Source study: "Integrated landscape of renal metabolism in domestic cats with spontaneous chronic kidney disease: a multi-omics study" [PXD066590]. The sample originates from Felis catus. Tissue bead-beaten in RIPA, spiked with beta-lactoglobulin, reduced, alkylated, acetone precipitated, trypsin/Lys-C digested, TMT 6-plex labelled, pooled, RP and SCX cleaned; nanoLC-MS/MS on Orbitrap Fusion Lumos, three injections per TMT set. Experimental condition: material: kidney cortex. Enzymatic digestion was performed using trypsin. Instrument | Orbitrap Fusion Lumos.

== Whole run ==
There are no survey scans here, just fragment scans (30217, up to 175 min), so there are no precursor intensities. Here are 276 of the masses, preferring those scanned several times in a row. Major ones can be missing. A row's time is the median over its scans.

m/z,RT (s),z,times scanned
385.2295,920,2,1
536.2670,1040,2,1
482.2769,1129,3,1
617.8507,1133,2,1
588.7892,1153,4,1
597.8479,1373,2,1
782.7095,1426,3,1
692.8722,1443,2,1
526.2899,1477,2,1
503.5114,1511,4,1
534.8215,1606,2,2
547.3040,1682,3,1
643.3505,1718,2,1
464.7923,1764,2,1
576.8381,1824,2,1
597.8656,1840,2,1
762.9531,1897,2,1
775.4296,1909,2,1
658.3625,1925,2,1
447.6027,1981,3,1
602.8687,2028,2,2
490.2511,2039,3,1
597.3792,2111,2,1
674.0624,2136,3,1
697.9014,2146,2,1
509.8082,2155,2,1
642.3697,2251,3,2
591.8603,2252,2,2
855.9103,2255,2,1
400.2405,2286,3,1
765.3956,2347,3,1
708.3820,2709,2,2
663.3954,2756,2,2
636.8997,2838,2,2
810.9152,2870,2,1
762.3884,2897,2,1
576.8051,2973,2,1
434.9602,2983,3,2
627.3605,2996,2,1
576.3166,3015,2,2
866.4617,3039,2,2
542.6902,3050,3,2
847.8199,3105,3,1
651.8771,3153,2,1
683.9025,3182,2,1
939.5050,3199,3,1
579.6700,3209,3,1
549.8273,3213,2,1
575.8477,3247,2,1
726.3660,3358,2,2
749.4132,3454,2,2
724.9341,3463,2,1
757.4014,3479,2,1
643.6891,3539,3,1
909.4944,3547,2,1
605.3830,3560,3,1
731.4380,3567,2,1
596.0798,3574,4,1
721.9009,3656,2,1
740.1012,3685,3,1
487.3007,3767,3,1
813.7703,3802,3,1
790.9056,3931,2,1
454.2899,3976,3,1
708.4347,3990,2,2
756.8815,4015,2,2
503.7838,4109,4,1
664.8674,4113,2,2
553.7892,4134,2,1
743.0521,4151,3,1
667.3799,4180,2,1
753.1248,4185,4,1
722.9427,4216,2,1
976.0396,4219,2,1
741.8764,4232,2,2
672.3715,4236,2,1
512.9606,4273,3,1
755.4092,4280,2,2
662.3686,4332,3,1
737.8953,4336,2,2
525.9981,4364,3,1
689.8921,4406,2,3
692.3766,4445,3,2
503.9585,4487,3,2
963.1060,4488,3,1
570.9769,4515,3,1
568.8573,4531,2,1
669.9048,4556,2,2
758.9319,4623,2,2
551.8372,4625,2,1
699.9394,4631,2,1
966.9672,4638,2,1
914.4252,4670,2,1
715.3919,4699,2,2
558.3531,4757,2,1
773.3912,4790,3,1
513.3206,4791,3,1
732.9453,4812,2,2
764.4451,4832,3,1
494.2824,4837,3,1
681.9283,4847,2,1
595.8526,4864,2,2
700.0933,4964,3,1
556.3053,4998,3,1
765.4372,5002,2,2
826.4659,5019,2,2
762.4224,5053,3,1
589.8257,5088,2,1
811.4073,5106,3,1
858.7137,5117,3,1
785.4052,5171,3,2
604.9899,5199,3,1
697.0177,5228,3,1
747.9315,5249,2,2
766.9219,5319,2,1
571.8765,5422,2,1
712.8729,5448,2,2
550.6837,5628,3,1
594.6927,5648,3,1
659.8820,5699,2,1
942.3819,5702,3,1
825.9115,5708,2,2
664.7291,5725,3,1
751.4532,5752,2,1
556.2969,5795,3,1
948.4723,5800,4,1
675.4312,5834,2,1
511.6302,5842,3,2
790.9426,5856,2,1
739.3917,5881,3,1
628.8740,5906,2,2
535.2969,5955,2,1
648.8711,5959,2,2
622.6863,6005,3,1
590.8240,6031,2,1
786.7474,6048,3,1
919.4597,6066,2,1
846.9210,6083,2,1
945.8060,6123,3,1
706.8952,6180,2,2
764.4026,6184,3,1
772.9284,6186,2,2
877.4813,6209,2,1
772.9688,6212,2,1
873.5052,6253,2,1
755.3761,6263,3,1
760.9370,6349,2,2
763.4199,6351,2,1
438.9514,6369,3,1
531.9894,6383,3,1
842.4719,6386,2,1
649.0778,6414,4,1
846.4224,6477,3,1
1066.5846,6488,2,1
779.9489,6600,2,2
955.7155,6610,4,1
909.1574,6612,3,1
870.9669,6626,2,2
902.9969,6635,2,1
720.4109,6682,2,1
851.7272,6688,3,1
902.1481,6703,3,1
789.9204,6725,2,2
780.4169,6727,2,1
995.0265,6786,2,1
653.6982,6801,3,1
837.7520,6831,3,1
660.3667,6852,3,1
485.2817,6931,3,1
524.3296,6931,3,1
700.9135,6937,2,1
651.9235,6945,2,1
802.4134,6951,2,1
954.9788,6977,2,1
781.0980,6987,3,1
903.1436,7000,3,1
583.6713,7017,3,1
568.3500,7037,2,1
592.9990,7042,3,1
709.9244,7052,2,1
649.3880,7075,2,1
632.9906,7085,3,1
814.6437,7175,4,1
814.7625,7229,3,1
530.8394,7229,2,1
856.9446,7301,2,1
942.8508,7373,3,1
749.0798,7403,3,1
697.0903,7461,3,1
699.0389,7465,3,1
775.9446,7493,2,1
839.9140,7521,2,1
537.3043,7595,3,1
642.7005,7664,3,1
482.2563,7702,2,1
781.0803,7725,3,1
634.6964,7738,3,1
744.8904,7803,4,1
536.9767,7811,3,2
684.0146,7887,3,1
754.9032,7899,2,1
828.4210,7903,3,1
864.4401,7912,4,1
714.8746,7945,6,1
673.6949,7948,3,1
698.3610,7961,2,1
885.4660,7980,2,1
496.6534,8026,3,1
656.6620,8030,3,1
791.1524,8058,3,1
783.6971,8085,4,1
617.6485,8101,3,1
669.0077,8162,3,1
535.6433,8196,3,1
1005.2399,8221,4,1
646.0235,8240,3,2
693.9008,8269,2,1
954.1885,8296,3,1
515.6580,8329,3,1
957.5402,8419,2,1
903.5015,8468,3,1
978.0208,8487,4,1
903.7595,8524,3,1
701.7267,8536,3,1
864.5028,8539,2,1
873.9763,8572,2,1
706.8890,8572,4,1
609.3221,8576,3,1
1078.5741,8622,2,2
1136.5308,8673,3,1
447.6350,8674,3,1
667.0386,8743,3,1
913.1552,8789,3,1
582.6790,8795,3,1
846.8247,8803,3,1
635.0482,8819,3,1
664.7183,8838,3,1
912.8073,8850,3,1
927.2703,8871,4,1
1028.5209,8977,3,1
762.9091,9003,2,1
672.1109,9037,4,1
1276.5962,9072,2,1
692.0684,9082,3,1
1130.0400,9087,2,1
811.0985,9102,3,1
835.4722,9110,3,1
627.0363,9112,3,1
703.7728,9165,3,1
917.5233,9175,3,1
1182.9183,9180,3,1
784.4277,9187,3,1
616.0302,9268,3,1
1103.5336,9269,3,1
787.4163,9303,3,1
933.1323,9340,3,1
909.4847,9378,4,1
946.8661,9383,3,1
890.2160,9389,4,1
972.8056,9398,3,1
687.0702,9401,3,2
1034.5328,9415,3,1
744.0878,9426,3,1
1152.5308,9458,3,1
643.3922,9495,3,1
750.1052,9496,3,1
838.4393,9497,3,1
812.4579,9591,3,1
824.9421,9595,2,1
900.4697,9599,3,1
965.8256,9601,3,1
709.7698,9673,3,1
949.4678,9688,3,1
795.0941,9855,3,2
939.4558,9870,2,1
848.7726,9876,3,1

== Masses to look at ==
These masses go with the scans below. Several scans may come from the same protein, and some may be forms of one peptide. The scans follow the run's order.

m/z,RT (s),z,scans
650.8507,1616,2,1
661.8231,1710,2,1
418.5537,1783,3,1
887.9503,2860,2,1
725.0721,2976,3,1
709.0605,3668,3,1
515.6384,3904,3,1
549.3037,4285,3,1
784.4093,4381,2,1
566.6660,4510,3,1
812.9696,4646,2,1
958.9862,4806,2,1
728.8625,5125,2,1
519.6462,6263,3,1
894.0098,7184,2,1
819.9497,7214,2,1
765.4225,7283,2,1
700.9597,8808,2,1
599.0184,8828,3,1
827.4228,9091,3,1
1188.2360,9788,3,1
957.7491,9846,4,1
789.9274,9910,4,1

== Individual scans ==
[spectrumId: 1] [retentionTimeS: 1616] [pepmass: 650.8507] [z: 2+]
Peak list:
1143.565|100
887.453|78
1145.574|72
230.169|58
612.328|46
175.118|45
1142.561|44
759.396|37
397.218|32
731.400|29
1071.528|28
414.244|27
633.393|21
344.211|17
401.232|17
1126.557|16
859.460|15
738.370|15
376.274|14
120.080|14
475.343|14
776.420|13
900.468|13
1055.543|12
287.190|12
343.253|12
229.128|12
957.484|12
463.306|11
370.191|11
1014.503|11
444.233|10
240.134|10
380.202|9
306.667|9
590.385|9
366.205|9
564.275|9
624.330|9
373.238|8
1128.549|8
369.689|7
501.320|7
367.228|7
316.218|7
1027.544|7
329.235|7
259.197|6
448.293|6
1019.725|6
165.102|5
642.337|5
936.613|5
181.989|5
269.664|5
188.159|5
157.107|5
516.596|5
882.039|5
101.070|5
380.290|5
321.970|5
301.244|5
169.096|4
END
Best hit: [TMT6plex]-GGGPGGFQPAAR - near certain
Labelled peaks:
- immonium Q, 101.070
- immonium F, 120.080
- y1-H2O, 157.107
- y1, 175.118
- y2-NH3, 229.128
- cleaved tag, 230.169
- int. PAA, 240.134
- a1, 259.197
- b1, 287.190
- a2, 316.218
- b2, 344.211
- a3, 373.238
- y4-NH3, 397.218
- b3, 401.232
- y4, 414.244
- b6, 612.328
- precursor-NH3(2+), 642.337
- a7, 731.400
- b7, 759.396
- a8, 859.460
- b8, 887.453
- y9, 900.468
- y10, 957.484
- y11, 1014.503
- a10, 1027.544
- b10, 1055.543

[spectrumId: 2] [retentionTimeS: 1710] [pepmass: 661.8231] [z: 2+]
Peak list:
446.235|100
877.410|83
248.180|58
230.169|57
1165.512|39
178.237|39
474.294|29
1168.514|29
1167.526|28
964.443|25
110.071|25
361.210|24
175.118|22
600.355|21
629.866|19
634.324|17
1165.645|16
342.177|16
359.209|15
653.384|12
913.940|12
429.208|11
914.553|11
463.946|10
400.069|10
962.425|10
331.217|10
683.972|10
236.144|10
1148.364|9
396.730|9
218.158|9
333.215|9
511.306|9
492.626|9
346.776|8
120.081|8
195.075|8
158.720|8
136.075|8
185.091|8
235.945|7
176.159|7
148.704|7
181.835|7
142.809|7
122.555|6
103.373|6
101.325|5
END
Best hit: [TMT6plex]-MLC[Carbamidomethyl]QDSPSR - near certain
Labelled peaks:
- y1, 175.118
- cleaved tag, 230.169
- a1, 333.215
- y3-NH3, 342.177
- b1, 361.210
- y4-NH3, 429.208
- y4, 446.235
- b2, 474.294
- b3, 634.324
- b5, 877.410
- y8, 962.425
- b6, 964.443

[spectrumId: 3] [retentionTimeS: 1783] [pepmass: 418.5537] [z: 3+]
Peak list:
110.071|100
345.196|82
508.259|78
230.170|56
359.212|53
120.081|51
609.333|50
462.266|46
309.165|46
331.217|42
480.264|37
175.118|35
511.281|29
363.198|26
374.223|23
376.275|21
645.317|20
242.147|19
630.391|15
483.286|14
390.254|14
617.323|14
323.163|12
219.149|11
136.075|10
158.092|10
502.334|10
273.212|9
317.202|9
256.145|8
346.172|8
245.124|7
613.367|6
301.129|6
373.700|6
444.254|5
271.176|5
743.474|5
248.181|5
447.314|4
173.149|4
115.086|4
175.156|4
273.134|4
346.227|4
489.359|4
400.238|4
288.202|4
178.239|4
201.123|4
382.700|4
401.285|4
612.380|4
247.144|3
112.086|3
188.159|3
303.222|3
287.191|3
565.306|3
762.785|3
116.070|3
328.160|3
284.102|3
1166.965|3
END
Best hit: [TMT6plex]-DYHFVTSR - near certain
Labelled peaks:
- immonium H, 110.071
- immonium R-NH3, 112.086
- immonium F, 120.081
- immonium Y, 136.075
- y1-NH3, 158.092
- y1, 175.118
- int. VT, 201.123
- int. FV-CO, 219.149
- cleaved tag, 230.170
- y2-NH3, 245.124
- int. FV, 247.144
- int. YH-CO, 273.134
- int. YH, 301.129
- a1, 317.202
- b3(2+), 323.163
- b1, 345.196
- y3-NH3, 346.172
- y3, 363.198
- y6(2+), 373.700
- y4-H2O, 444.254
- y4, 462.266
- a2, 480.264
- b2, 508.259
- y5, 609.333
- a3, 617.323
- b3, 645.317

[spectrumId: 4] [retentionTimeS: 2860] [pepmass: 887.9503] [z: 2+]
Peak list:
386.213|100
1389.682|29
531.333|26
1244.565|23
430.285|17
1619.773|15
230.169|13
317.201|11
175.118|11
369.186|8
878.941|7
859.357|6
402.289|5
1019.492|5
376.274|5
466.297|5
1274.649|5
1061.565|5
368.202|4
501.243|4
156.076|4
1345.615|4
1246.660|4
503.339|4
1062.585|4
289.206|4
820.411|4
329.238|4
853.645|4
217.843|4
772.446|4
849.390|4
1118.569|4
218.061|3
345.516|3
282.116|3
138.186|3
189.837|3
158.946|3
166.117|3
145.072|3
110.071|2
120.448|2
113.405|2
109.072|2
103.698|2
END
Best hit: [TMT6plex]-SLTPGSSC[Carbamidomethyl]VGVDPNR - near certain
Labelled peaks:
- y1, 175.118
- cleaved tag, 230.169
- a1, 289.206
- b1, 317.201
- y3-H2O, 368.202
- y3-NH3, 369.186
- y3, 386.213
- a2, 402.289
- b2, 430.285
- y4, 501.243
- a3, 503.339
- b3, 531.333
- b6, 772.446
- precursor-H2O(2+), 878.941
- b8, 1019.492
- b9, 1118.569
- y12, 1244.565
- a11, 1246.660
- b11, 1274.649
- y13, 1345.615
- b12, 1389.682

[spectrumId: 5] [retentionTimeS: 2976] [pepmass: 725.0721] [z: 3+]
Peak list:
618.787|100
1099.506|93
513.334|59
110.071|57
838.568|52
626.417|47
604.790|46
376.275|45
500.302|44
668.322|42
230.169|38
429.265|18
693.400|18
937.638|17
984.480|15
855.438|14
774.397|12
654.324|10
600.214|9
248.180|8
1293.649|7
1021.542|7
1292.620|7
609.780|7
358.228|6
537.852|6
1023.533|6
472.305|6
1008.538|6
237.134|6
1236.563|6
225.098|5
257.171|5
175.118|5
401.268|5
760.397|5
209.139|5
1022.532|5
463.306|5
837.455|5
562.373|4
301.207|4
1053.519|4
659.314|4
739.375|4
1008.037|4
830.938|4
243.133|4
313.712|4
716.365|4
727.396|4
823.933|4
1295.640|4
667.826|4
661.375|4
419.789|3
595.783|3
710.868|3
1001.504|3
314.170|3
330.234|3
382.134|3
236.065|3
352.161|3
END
Best hit: [TMT6plex]-GAAAPEEEDHVLVLHK[TMT6plex] - near certain
Labelled peaks:
- immonium H, 110.071
- int. HV-CO, 209.139
- cleaved tag, 230.169
- int. HV, 237.134
- y2(2+), 257.171
- y3(2+), 313.712
- a2, 330.234
- int. DHV, 352.161
- b2, 358.228
- y1, 376.275
- int. EDH, 382.134
- a3, 401.268
- y5(2+), 419.789
- b3, 429.265
- a4, 472.305
- b4, 500.302
- y2, 513.334
- y7(2+), 537.852
- int. PEEED, 600.214
- b10-H2O(2+), 609.780
- b10(2+), 618.787
- y3, 626.417
- b11-H2O(2+), 659.314
- b11(2+), 668.322
- b13(2+), 774.397
- b14(2+), 830.938
- y12(2+), 837.455
- y5, 838.568
- b7, 855.438
- y6, 937.638
- b8, 984.480
- b9, 1099.506
- b10, 1236.563

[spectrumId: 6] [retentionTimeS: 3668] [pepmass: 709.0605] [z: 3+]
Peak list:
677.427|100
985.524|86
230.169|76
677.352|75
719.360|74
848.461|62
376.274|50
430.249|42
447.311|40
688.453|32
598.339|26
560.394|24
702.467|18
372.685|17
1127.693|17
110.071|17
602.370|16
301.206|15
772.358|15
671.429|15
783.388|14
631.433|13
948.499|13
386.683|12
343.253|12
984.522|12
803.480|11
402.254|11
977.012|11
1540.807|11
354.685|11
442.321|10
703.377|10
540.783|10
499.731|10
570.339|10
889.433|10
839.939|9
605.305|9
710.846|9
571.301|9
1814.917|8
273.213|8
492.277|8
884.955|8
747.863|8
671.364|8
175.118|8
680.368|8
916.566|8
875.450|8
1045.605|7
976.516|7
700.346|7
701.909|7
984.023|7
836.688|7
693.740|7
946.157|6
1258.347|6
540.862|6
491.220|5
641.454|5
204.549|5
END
Best hit: [TMT6plex]-AEPAPNRDELDQLAK[TMT6plex] - near certain
Labelled peaks:
- cleaved tag, 230.169
- a1, 273.213
- b1, 301.206
- y1, 376.274
- a2, 402.254
- b2, 430.249
- y2, 447.311
- b8(2+), 540.783
- y3, 560.394
- a4, 570.339
- b4, 598.339
- b9(2+), 605.305
- y4-NH3, 671.429
- y4, 688.453
- precursor-NH3(3+), 703.377
- b11-NH3(2+), 710.846
- b11(2+), 719.360
- b12(2+), 783.388
- y5, 803.480
- b13(2+), 839.939
- y13(2+), 848.461
- b14(2+), 875.450
- y6, 916.566
- b7-NH3, 948.499
- y7, 1045.605

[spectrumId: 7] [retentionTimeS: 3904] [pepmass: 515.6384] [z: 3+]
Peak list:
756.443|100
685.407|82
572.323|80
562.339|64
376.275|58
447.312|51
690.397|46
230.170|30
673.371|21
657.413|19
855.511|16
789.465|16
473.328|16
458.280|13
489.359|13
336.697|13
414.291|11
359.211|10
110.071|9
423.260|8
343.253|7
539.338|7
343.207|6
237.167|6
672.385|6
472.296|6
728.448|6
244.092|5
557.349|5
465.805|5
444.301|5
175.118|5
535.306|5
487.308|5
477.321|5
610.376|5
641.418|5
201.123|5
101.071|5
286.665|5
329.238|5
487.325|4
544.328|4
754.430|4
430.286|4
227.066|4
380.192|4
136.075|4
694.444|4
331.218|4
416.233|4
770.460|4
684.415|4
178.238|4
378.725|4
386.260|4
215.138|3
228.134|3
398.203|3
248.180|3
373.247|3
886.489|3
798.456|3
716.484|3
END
Best hit: [TMT6plex]-EVNLAVQDAK[TMT6plex] - near certain
Labelled peaks:
- immonium Q, 101.071
- int. NL, 228.134
- cleaved tag, 230.170
- int. QD, 244.092
- a1, 331.218
- y4-H2O(2+), 336.697
- b1, 359.211
- y1, 376.275
- a2, 430.286
- y2, 447.312
- b2, 458.280
- y3-H2O, 544.328
- y3, 562.339
- b3, 572.323
- a4, 657.413
- y4-H2O, 672.385
- y4-NH3, 673.371
- b4, 685.407
- y4, 690.397
- a5, 728.448
- b5, 756.443
- y5, 789.465
- b6, 855.511

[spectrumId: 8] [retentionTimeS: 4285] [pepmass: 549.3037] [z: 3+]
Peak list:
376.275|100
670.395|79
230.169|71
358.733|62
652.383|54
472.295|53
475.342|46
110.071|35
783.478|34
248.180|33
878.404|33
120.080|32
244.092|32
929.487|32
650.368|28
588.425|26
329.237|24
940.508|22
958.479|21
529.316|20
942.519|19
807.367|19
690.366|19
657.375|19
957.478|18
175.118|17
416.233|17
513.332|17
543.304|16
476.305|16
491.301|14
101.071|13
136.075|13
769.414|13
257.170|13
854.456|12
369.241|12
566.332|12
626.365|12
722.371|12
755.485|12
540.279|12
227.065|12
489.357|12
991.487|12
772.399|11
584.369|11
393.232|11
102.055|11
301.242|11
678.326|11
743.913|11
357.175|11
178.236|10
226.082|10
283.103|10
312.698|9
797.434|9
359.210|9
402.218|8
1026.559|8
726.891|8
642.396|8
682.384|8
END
Best hit: [TMT6plex]-GN[Deamidated]FEEALAAHK[TMT6plex] - near certain
Labelled peaks:
- immonium E, 102.055
- immonium H, 110.071
- immonium F, 120.080
- cleaved tag, 230.169
- y2(2+), 257.170
- y1, 376.275
- b2, 402.218
- y2, 513.332
- y3, 584.369
- b4, 678.326
- b5, 807.367
- b6, 878.404
- b7, 991.487

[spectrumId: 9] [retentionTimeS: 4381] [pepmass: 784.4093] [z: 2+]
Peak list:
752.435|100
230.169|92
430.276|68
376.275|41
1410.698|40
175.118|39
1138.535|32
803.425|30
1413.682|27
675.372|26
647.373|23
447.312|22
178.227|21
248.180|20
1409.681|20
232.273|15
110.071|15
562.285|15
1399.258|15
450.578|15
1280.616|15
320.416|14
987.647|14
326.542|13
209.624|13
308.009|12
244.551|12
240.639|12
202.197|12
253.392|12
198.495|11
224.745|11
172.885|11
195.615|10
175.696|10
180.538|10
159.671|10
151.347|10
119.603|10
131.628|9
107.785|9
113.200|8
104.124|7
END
Best hit: [TMT6plex]-MGSGIQYGDAALR - near certain
Labelled peaks:
- y1, 175.118
- cleaved tag, 230.169
- y4, 430.276
- b4, 562.285
- a5, 647.373
- b5, 675.372
- b6, 803.425
- b9, 1138.535
- b11, 1280.616

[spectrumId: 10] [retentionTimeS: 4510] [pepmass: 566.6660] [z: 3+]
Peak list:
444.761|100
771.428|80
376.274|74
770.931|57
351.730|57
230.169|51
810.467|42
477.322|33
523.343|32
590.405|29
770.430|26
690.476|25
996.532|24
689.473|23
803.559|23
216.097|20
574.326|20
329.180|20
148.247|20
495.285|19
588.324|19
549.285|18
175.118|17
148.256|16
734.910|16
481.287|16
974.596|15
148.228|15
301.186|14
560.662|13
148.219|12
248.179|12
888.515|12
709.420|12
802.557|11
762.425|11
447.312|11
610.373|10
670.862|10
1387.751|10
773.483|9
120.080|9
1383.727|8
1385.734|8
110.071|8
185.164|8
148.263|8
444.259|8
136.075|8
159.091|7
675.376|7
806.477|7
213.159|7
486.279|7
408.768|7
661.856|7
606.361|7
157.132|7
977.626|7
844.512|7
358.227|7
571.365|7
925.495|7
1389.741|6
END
Best hit: [TMT6plex]-K[TMT6plex]DADTWFK[TMT6plex] - near certain
Labelled peaks:
- immonium F, 120.080
- immonium W, 159.091
- cleaved tag, 230.169
- b2(2+), 351.730
- y1, 376.274
- b4(2+), 444.761
- b5-H2O(2+), 486.279
- b5(2+), 495.285
- y2, 523.343
- precursor-H2O(3+), 560.662
- b6(2+), 588.324
- b7(2+), 661.856
- y3, 709.420
- b3, 773.483
- y4, 810.467
- b4, 888.515
- y5, 925.495
- y6, 996.532

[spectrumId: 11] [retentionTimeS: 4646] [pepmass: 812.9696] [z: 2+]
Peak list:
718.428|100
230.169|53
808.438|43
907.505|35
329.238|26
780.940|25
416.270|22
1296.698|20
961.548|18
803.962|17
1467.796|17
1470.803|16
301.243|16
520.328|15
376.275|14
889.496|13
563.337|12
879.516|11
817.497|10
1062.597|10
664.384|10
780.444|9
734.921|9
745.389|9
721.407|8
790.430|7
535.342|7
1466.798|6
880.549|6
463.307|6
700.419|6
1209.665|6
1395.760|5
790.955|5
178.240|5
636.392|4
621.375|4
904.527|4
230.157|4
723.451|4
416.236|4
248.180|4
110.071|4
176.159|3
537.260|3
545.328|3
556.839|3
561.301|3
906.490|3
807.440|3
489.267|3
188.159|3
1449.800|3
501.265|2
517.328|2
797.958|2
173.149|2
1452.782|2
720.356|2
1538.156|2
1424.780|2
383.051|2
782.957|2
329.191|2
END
Best hit: [TMT6plex]-VSFTGSVPTGSK[TMT6plex] - near certain
Labelled peaks:
- cleaved tag, 230.169
- a1, 301.243
- b1, 329.238
- y1, 376.275
- b2, 416.270
- y2, 463.307
- y3, 520.328
- a3, 535.342
- b3-H2O, 545.328
- b3, 563.337
- y4, 621.375
- a4, 636.392
- b4, 664.384
- y5-H2O, 700.419
- y5, 718.428
- b5, 721.407
- a6, 780.444
- b6-H2O, 790.430
- precursor-H2O(2+), 803.962
- b6, 808.438
- y6, 817.497
- a7, 879.516
- b7-H2O, 889.496
- y7, 904.527
- b7, 907.505
- y8, 961.548
- y9, 1062.597
- y10, 1209.665
- y11, 1296.698

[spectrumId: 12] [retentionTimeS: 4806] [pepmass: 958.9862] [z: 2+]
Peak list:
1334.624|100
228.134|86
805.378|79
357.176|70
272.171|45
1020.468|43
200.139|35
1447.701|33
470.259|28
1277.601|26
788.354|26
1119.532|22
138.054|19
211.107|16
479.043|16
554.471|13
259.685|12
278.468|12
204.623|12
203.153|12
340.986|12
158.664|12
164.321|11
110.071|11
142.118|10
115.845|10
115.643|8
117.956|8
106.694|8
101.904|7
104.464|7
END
Best hit: NLELLGGTVTNPGGSGTSSR - very likely
Labelled peaks:
- a2, 200.139
- b2-NH3, 211.107
- b2, 228.134
- b3, 357.176
- b4, 470.259
- y9-NH3, 788.354
- y9, 805.378
- y11, 1020.468
- y12, 1119.532
- y14, 1277.601
- y15, 1334.624
- y16, 1447.701

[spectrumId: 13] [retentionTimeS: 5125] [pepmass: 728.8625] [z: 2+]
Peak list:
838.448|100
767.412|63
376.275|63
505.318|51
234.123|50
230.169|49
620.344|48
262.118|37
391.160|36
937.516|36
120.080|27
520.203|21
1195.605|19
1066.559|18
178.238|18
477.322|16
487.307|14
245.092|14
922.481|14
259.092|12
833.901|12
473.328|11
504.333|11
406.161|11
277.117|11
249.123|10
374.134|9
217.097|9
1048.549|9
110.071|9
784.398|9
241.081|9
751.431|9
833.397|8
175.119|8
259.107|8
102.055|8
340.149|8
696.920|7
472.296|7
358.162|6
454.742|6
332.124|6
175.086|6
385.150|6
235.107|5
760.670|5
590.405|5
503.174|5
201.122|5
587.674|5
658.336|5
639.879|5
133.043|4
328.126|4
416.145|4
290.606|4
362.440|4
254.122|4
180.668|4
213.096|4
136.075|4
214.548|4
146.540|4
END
Best hit: NFEEVAFDEK[TMT6plex] - near certain
Labelled peaks:
- immonium E, 102.055
- immonium F, 120.080
- cleaved tag, 230.169
- a2, 234.123
- int. EE-H2O, 241.081
- b2-NH3, 245.092
- int. FE-CO, 249.123
- int. EE, 259.092
- int. FE-H2O, 259.107
- b2, 262.118
- int. FE, 277.117
- int. EEV-H2O, 340.149
- int. EEV, 358.162
- b3-NH3, 374.134
- y1, 376.275
- b3, 391.160
- int. FEE, 406.161
- y2-H2O, 487.307
- b4-NH3, 503.174
- y2, 505.318
- b4, 520.203
- y3, 620.344
- y4, 767.412
- y5, 838.448
- y6, 937.516
- y7-H2O, 1048.549
- y7, 1066.559
- y8, 1195.605

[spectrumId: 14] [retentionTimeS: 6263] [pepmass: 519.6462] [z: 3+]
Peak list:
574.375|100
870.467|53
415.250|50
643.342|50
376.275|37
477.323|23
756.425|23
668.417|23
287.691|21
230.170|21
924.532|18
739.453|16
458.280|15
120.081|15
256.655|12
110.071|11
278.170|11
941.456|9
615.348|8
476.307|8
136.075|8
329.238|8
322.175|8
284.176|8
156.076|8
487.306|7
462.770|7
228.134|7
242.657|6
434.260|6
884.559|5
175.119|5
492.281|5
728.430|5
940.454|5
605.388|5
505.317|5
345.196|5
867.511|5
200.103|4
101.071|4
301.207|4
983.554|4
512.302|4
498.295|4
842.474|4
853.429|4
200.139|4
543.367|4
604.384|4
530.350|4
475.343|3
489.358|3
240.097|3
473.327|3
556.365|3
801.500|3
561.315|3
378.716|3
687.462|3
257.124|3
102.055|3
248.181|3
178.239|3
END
Best hit: [TMT6plex]-ANPMLNLPTK[TMT6plex] - near certain
Labelled peaks:
- int. LN-CO, 200.139
- int. LN, 228.134
- cleaved tag, 230.170
- y3(2+), 287.691
- b1, 301.207
- y1, 376.275
- b2, 415.250
- y2, 477.323
- b3, 512.302
- y3-H2O, 556.365
- y3, 574.375
- a4, 615.348
- b4, 643.342
- y4, 687.462
- a5, 728.430
- b5, 756.425
- y5, 801.500
- a6, 842.474
- b6, 870.467
- b7, 983.554

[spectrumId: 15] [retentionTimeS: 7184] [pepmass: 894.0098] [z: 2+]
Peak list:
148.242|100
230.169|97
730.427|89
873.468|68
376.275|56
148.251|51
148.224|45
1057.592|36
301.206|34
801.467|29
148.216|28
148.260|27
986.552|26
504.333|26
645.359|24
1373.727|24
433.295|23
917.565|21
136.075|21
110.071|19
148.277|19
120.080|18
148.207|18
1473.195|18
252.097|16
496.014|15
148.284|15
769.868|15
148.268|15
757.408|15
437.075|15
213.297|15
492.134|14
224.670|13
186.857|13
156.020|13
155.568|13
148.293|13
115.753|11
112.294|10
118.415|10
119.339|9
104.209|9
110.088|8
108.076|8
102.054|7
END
Best hit: [TMT6plex]-AIC[Carbamidomethyl]ALDLAPEAGK[TMT6plex] - near certain
Labelled peaks:
- immonium E, 102.054
- cleaved tag, 230.169
- b1, 301.206
- y1, 376.275
- y2, 433.295
- y3, 504.333
- b4, 645.359
- y5, 730.427
- y6, 801.467
- b6, 873.468
- b7, 986.552
- b8, 1057.592
- y11, 1373.727

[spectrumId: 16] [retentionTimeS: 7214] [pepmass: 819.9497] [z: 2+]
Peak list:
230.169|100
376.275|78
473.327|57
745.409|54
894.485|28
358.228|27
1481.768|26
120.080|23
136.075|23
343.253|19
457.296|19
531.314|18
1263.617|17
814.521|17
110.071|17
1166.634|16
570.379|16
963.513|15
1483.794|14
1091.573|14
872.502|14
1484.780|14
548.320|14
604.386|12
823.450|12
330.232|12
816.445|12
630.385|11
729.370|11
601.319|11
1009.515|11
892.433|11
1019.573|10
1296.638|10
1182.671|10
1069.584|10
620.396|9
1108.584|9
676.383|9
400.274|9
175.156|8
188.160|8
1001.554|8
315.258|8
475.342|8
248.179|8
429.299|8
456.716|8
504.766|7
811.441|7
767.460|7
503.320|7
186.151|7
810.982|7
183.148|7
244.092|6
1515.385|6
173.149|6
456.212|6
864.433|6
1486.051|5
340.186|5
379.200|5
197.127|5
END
Best hit: [TMT6plex]-LGMVDAFQGDK[TMT6plex] - near certain
Labelled peaks:
- immonium F, 120.080
- cleaved tag, 230.169
- a1, 315.258
- b1, 343.253
- y1, 376.275
- b2, 400.274
- a3, 503.320
- b3, 531.314
- y3, 548.320
- b4, 630.385
- y4, 676.383
- b5, 745.409
- precursor-NH3(2+), 811.441
- b6, 816.445
- y5, 823.450
- y6, 894.485
- b7, 963.513
- y7, 1009.515
- b8, 1091.573
- y8, 1108.584
- b10, 1263.617
- y10, 1296.638

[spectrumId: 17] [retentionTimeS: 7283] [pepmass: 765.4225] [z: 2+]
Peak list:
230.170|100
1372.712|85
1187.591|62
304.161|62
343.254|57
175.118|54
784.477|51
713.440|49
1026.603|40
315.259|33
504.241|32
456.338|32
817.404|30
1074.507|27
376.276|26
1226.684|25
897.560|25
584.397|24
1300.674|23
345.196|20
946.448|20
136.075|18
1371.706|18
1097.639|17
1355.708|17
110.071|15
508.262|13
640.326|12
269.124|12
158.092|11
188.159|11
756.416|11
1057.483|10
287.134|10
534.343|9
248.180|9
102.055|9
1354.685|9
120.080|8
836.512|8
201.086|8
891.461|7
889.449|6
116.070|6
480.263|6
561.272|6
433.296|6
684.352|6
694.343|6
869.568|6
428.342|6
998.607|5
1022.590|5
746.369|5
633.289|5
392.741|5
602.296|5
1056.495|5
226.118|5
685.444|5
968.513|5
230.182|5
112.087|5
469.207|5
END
Best hit: [TMT6plex]-LLQEALEAEER - near certain
Labelled peaks:
- immonium E, 102.055
- immonium R-NH3, 112.087
- y1-NH3, 158.092
- y1, 175.118
- int. EA, 201.086
- cleaved tag, 230.170
- y2-NH3, 287.134
- y2, 304.161
- a1, 315.259
- b1, 343.254
- a2, 428.342
- b2, 456.338
- y4, 504.241
- b3, 584.397
- y5, 633.289
- a4, 685.444
- b4, 713.440
- y6, 746.369
- precursor-H2O(2+), 756.416
- b5, 784.477
- y7, 817.404
- a6, 869.568
- b6, 897.560
- y8, 946.448
- a7, 998.607
- b7, 1026.603
- y9-H2O, 1056.495
- y9-NH3, 1057.483
- y9, 1074.507
- b8, 1097.639
- y10, 1187.591
- b9, 1226.684

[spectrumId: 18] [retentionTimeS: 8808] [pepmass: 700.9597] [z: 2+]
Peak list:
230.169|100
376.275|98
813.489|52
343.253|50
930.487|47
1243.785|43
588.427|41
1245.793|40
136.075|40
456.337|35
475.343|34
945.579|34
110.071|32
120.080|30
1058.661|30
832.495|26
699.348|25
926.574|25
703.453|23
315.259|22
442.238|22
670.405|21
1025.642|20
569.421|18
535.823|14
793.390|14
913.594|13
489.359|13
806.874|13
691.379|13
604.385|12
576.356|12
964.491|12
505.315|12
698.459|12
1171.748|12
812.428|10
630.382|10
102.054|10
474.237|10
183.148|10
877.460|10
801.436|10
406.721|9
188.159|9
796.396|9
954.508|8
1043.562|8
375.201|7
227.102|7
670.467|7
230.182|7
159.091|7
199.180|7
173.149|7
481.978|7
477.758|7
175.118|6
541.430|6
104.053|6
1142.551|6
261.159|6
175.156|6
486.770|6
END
Best hit: [TMT6plex]-LLLEDLVK[TMT6plex] - near certain
Labelled peaks:
- immonium E, 102.054
- cleaved tag, 230.169
- a1, 315.259
- b1, 343.253
- y1, 376.275
- b2, 456.337
- y2, 475.343
- a3, 541.430
- b3, 569.421
- y3, 588.427
- a4, 670.467
- b4, 698.459
- y4, 703.453
- b5, 813.489
- y5, 832.495
- b6, 926.574
- y6, 945.579
- b7, 1025.642
- y7, 1058.661

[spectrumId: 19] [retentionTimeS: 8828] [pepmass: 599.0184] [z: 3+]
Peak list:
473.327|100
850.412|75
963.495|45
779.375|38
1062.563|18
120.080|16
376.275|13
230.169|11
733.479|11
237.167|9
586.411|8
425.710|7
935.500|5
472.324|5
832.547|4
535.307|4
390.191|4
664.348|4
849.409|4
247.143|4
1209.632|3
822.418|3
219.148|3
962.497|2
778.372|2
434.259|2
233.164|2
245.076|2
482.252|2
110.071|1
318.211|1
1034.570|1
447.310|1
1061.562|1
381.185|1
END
Best hit: [TMT6plex]-GFTEDAIVFLPK[TMT6plex] - near certain
Labelled peaks:
- immonium F, 120.080
- int. VF-CO, 219.148
- cleaved tag, 230.169
- y2(2+), 237.167
- int. ED, 245.076
- int. VF, 247.143
- y1, 376.275
- b2, 434.259
- y2, 473.327
- b3, 535.307
- y3, 586.411
- b4, 664.348
- y4, 733.479
- b5, 779.375
- a6, 822.418
- y5, 832.547
- b6, 850.412
- a7, 935.500
- b7, 963.495
- a8, 1034.570
- b8, 1062.563
- b9, 1209.632

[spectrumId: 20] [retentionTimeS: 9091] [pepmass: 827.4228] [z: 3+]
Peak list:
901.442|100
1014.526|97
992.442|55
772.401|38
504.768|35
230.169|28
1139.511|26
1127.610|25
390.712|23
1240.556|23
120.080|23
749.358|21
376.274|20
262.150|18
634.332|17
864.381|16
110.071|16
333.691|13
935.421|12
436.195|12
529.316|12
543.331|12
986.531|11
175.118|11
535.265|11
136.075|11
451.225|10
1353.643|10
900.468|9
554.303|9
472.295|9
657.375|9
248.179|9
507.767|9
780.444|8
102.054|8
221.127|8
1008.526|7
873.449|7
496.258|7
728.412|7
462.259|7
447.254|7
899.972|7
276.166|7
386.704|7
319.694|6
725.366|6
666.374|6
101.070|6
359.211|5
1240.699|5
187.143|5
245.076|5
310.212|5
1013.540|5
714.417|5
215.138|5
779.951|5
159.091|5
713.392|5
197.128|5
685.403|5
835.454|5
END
Best hit: [TMT6plex]-ELANDELILTFGADDVVC[Carbamidomethyl]TR - near certain
Labelled peaks:
- immonium E, 102.054
- immonium F, 120.080
- y1, 175.118
- int. LT-CO, 187.143
- int. LT-H2O, 197.128
- int. LT, 215.138
- cleaved tag, 230.169
- int. DE, 245.076
- y2, 276.166
- b1, 359.211
- y3, 436.195
- b2, 472.295
- y4, 535.265
- b3, 543.331
- y5, 634.332
- b4, 657.375
- y6, 749.358
- b5, 772.401
- y7, 864.381
- a6, 873.449
- b6, 901.442
- y8, 935.421
- a7, 986.531
- y9, 992.442
- b7, 1014.526
- b8, 1127.610
- y10, 1139.511
- y11, 1240.556
- b9, 1240.699
- y12, 1353.643

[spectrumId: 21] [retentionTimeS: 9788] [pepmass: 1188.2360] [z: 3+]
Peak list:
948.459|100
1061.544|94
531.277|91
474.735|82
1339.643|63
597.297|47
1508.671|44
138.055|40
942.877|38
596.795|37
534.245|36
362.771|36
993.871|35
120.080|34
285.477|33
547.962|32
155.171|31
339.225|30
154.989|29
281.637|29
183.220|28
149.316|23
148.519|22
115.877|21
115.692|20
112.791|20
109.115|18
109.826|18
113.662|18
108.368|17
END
Best hit: [TMT6plex]-FAQENELMFLETSALTGENVEEAFVQC[Carbamidomethyl]AR - toss-up
Labelled peaks:
- immonium F, 120.080
- y4, 534.245
- b6, 948.459
- b7, 1061.544
- b9, 1339.643
- y13, 1508.671

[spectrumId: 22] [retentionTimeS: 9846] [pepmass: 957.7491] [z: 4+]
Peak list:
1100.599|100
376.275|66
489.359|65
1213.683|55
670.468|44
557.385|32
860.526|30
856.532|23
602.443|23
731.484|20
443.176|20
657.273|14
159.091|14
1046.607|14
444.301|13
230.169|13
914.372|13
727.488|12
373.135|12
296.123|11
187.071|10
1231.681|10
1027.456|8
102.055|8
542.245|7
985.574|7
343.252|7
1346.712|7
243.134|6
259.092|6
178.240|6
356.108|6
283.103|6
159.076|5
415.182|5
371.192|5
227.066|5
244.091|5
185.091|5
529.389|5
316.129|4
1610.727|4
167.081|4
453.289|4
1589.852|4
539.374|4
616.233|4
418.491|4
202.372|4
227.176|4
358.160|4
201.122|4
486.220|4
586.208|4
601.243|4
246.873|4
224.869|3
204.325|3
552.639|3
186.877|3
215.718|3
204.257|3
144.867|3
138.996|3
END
Best hit: [TMT6plex]-LTIIGEEDLPSEEVDQELIEDGQWEEILK[TMT6plex] - near certain
Labelled peaks:
- immonium E, 102.055
- int. GE-CO, 159.076
- immonium W, 159.091
- int. PS-H2O, 167.081
- int. PS, 185.091
- int. GE, 187.071
- int. II, 227.176
- cleaved tag, 230.169
- int. EL, 243.134
- int. DQ, 244.091
- int. EE, 259.092
- int. WE, 316.129
- b1, 343.252
- int. EDL, 358.160
- int. QEL, 371.192
- int. DQE, 373.135
- y1, 376.275
- int. IEDG, 415.182
- int. PSEE, 443.176
- b2, 444.301
- int. DQEL, 486.220
- y2, 489.359
- a3, 529.389
- b3-H2O, 539.374
- int. PSEEV, 542.245
- b3, 557.385
- y3, 602.443
- int. PSEEVD, 657.273
- b4, 670.468
- b5, 727.488
- y4, 731.484
- b6, 856.532
- y5, 860.526
- b7, 985.574
- y6, 1046.607
- b8, 1100.599
- b9, 1213.683
- y8, 1231.681
- y9, 1346.712

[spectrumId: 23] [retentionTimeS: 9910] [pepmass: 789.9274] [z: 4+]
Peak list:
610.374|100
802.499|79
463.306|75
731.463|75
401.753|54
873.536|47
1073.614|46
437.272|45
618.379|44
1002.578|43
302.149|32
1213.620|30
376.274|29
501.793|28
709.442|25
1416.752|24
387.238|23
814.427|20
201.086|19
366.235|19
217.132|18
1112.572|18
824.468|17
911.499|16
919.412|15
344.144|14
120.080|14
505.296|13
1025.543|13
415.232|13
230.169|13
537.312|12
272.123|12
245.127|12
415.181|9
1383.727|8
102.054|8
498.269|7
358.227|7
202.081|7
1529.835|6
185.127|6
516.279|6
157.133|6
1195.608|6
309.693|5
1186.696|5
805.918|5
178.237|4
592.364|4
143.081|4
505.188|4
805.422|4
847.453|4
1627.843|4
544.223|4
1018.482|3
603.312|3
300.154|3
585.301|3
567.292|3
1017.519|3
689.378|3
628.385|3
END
Best hit: [TMT6plex]-QFLLAAEAIDDIPFGITSNSDVFSK[TMT6plex] - near certain
Labelled peaks:
- immonium E, 102.054
- immonium F, 120.080
- int. AA, 143.081
- int. LA-CO, 157.133
- int. LA, 185.127
- int. AE, 201.086
- int. SN, 202.081
- int. PF-CO, 217.132
- cleaved tag, 230.169
- int. PF, 245.127
- int. AAE, 272.123
- int. AID, 300.154
- int. PFG, 302.149
- int. IDD, 344.144
- b1, 358.227
- y1, 376.274
- int. AIDD, 415.181
- int. IPFG, 415.232
- y2, 463.306
- b2, 505.296
- int. PFGIT, 516.279
- y3-H2O, 592.364
- int. PFGITS, 603.312
- y3, 610.374
- b3, 618.379
- y4, 709.442
- b4, 731.463
- b5, 802.499
- y13-H2O(2+), 805.422
- y13-NH3(2+), 805.918
- y13(2+), 814.427
- y5, 824.468
- b6, 873.536
- y6, 911.499
- b7, 1002.578
- y7, 1025.543
- b8, 1073.614
- y8, 1112.572
- b9, 1186.696
- y9-H2O, 1195.608
- y9, 1213.620
- y11, 1383.727
- b11, 1416.752
- b12, 1529.835
- y13, 1627.843

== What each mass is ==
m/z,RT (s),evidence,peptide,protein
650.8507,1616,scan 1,[TMT6plex]-GGGPGGFQPAAR,PURB
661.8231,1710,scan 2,[TMT6plex]-MLC[Carbamidomethyl]QDSPSR,SERPINB9
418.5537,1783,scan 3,[TMT6plex]-DYHFVTSR,DLG1
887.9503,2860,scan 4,[TMT6plex]-SLTPGSSC[Carbamidomethyl]VGVDPNR,CPA1
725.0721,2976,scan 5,[TMT6plex]-GAAAPEEEDHVLVLHK[TMT6plex],P4HB
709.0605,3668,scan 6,[TMT6plex]-AEPAPNRDELDQLAK[TMT6plex],CPA1
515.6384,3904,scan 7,[TMT6plex]-EVNLAVQDAK[TMT6plex],ALDH9A1
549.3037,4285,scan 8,[TMT6plex]-GN[Deamidated]FEEALAAHK[TMT6plex],P4HB
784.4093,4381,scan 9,[TMT6plex]-MGSGIQYGDAALR,Ras-related protein Rab-4 (A0ABI7Y3U8)
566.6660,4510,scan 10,[TMT6plex]-K[TMT6plex]DADTWFK[TMT6plex],S100A8
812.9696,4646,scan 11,[TMT6plex]-VSFTGSVPTGSK[TMT6plex],ALDH9A1
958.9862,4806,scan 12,NLELLGGTVTNPGGSGTSSR,STXBP2
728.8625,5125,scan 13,NFEEVAFDEK[TMT6plex],P4HB
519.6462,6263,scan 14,[TMT6plex]-ANPMLNLPTK[TMT6plex],CDHR2
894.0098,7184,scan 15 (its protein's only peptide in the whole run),[TMT6plex]-AIC[Carbamidomethyl]ALDLAPEAGK[TMT6plex],WDR54 (rests on one peptide)
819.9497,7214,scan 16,[TMT6plex]-LGMVDAFQGDK[TMT6plex],SERPINB9
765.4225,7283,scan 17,[TMT6plex]-LLQEALEAEER,PDZ and LIM domain protein 2 (A0ABI8A1V2)
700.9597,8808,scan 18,[TMT6plex]-LLLEDLVK[TMT6plex],ACACA
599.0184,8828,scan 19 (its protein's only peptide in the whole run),[TMT6plex]-GFTEDAIVFLPK[TMT6plex],PTGDS (rests on one peptide)
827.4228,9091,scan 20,[TMT6plex]-ELANDELILTFGADDVVC[Carbamidomethyl]TR,CRABP1
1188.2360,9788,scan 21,[TMT6plex]-FAQENELMFLETSALTGENVEEAFVQC[Carbamidomethyl]AR (uncertain),"Ras-related protein Rab-4 (A0ABI7Y3U8), if the peptide is right"
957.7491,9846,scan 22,[TMT6plex]-LTIIGEEDLPSEEVDQELIEDGQWEEILK[TMT6plex],BPNT1
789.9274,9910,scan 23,[TMT6plex]-QFLLAAEAIDDIPFGITSNSDVFSK[TMT6plex],P4HB

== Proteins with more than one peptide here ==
- Scans 2 and 16: 2 peptides of Serpin domain-containing protein (SERPINB9, A0ABI7XTT4). These scans cover residues 90-98 and 359-369 of its 447 residues.
- Scans 4 and 6: 2 peptides of Carboxypeptidase A1 (CPA1, A0ABI7WM76). These scans cover residues 248-262 and 327-341 of its 426 residues.
- Scans 5, 8, 13 and 23: 4 peptides of Protein disulfide-isomerase (P4HB, A0ABI7YP54). These scans cover residues 18-44, 173-197 and 378-387 of its 510 residues.
- Scans 7 and 11: 2 peptides of Aldehyde dehydrogenase domain-containing protein (ALDH9A1, A0ABI7W1M2). These scans cover residues 74-83 and 252-263 of its 518 residues.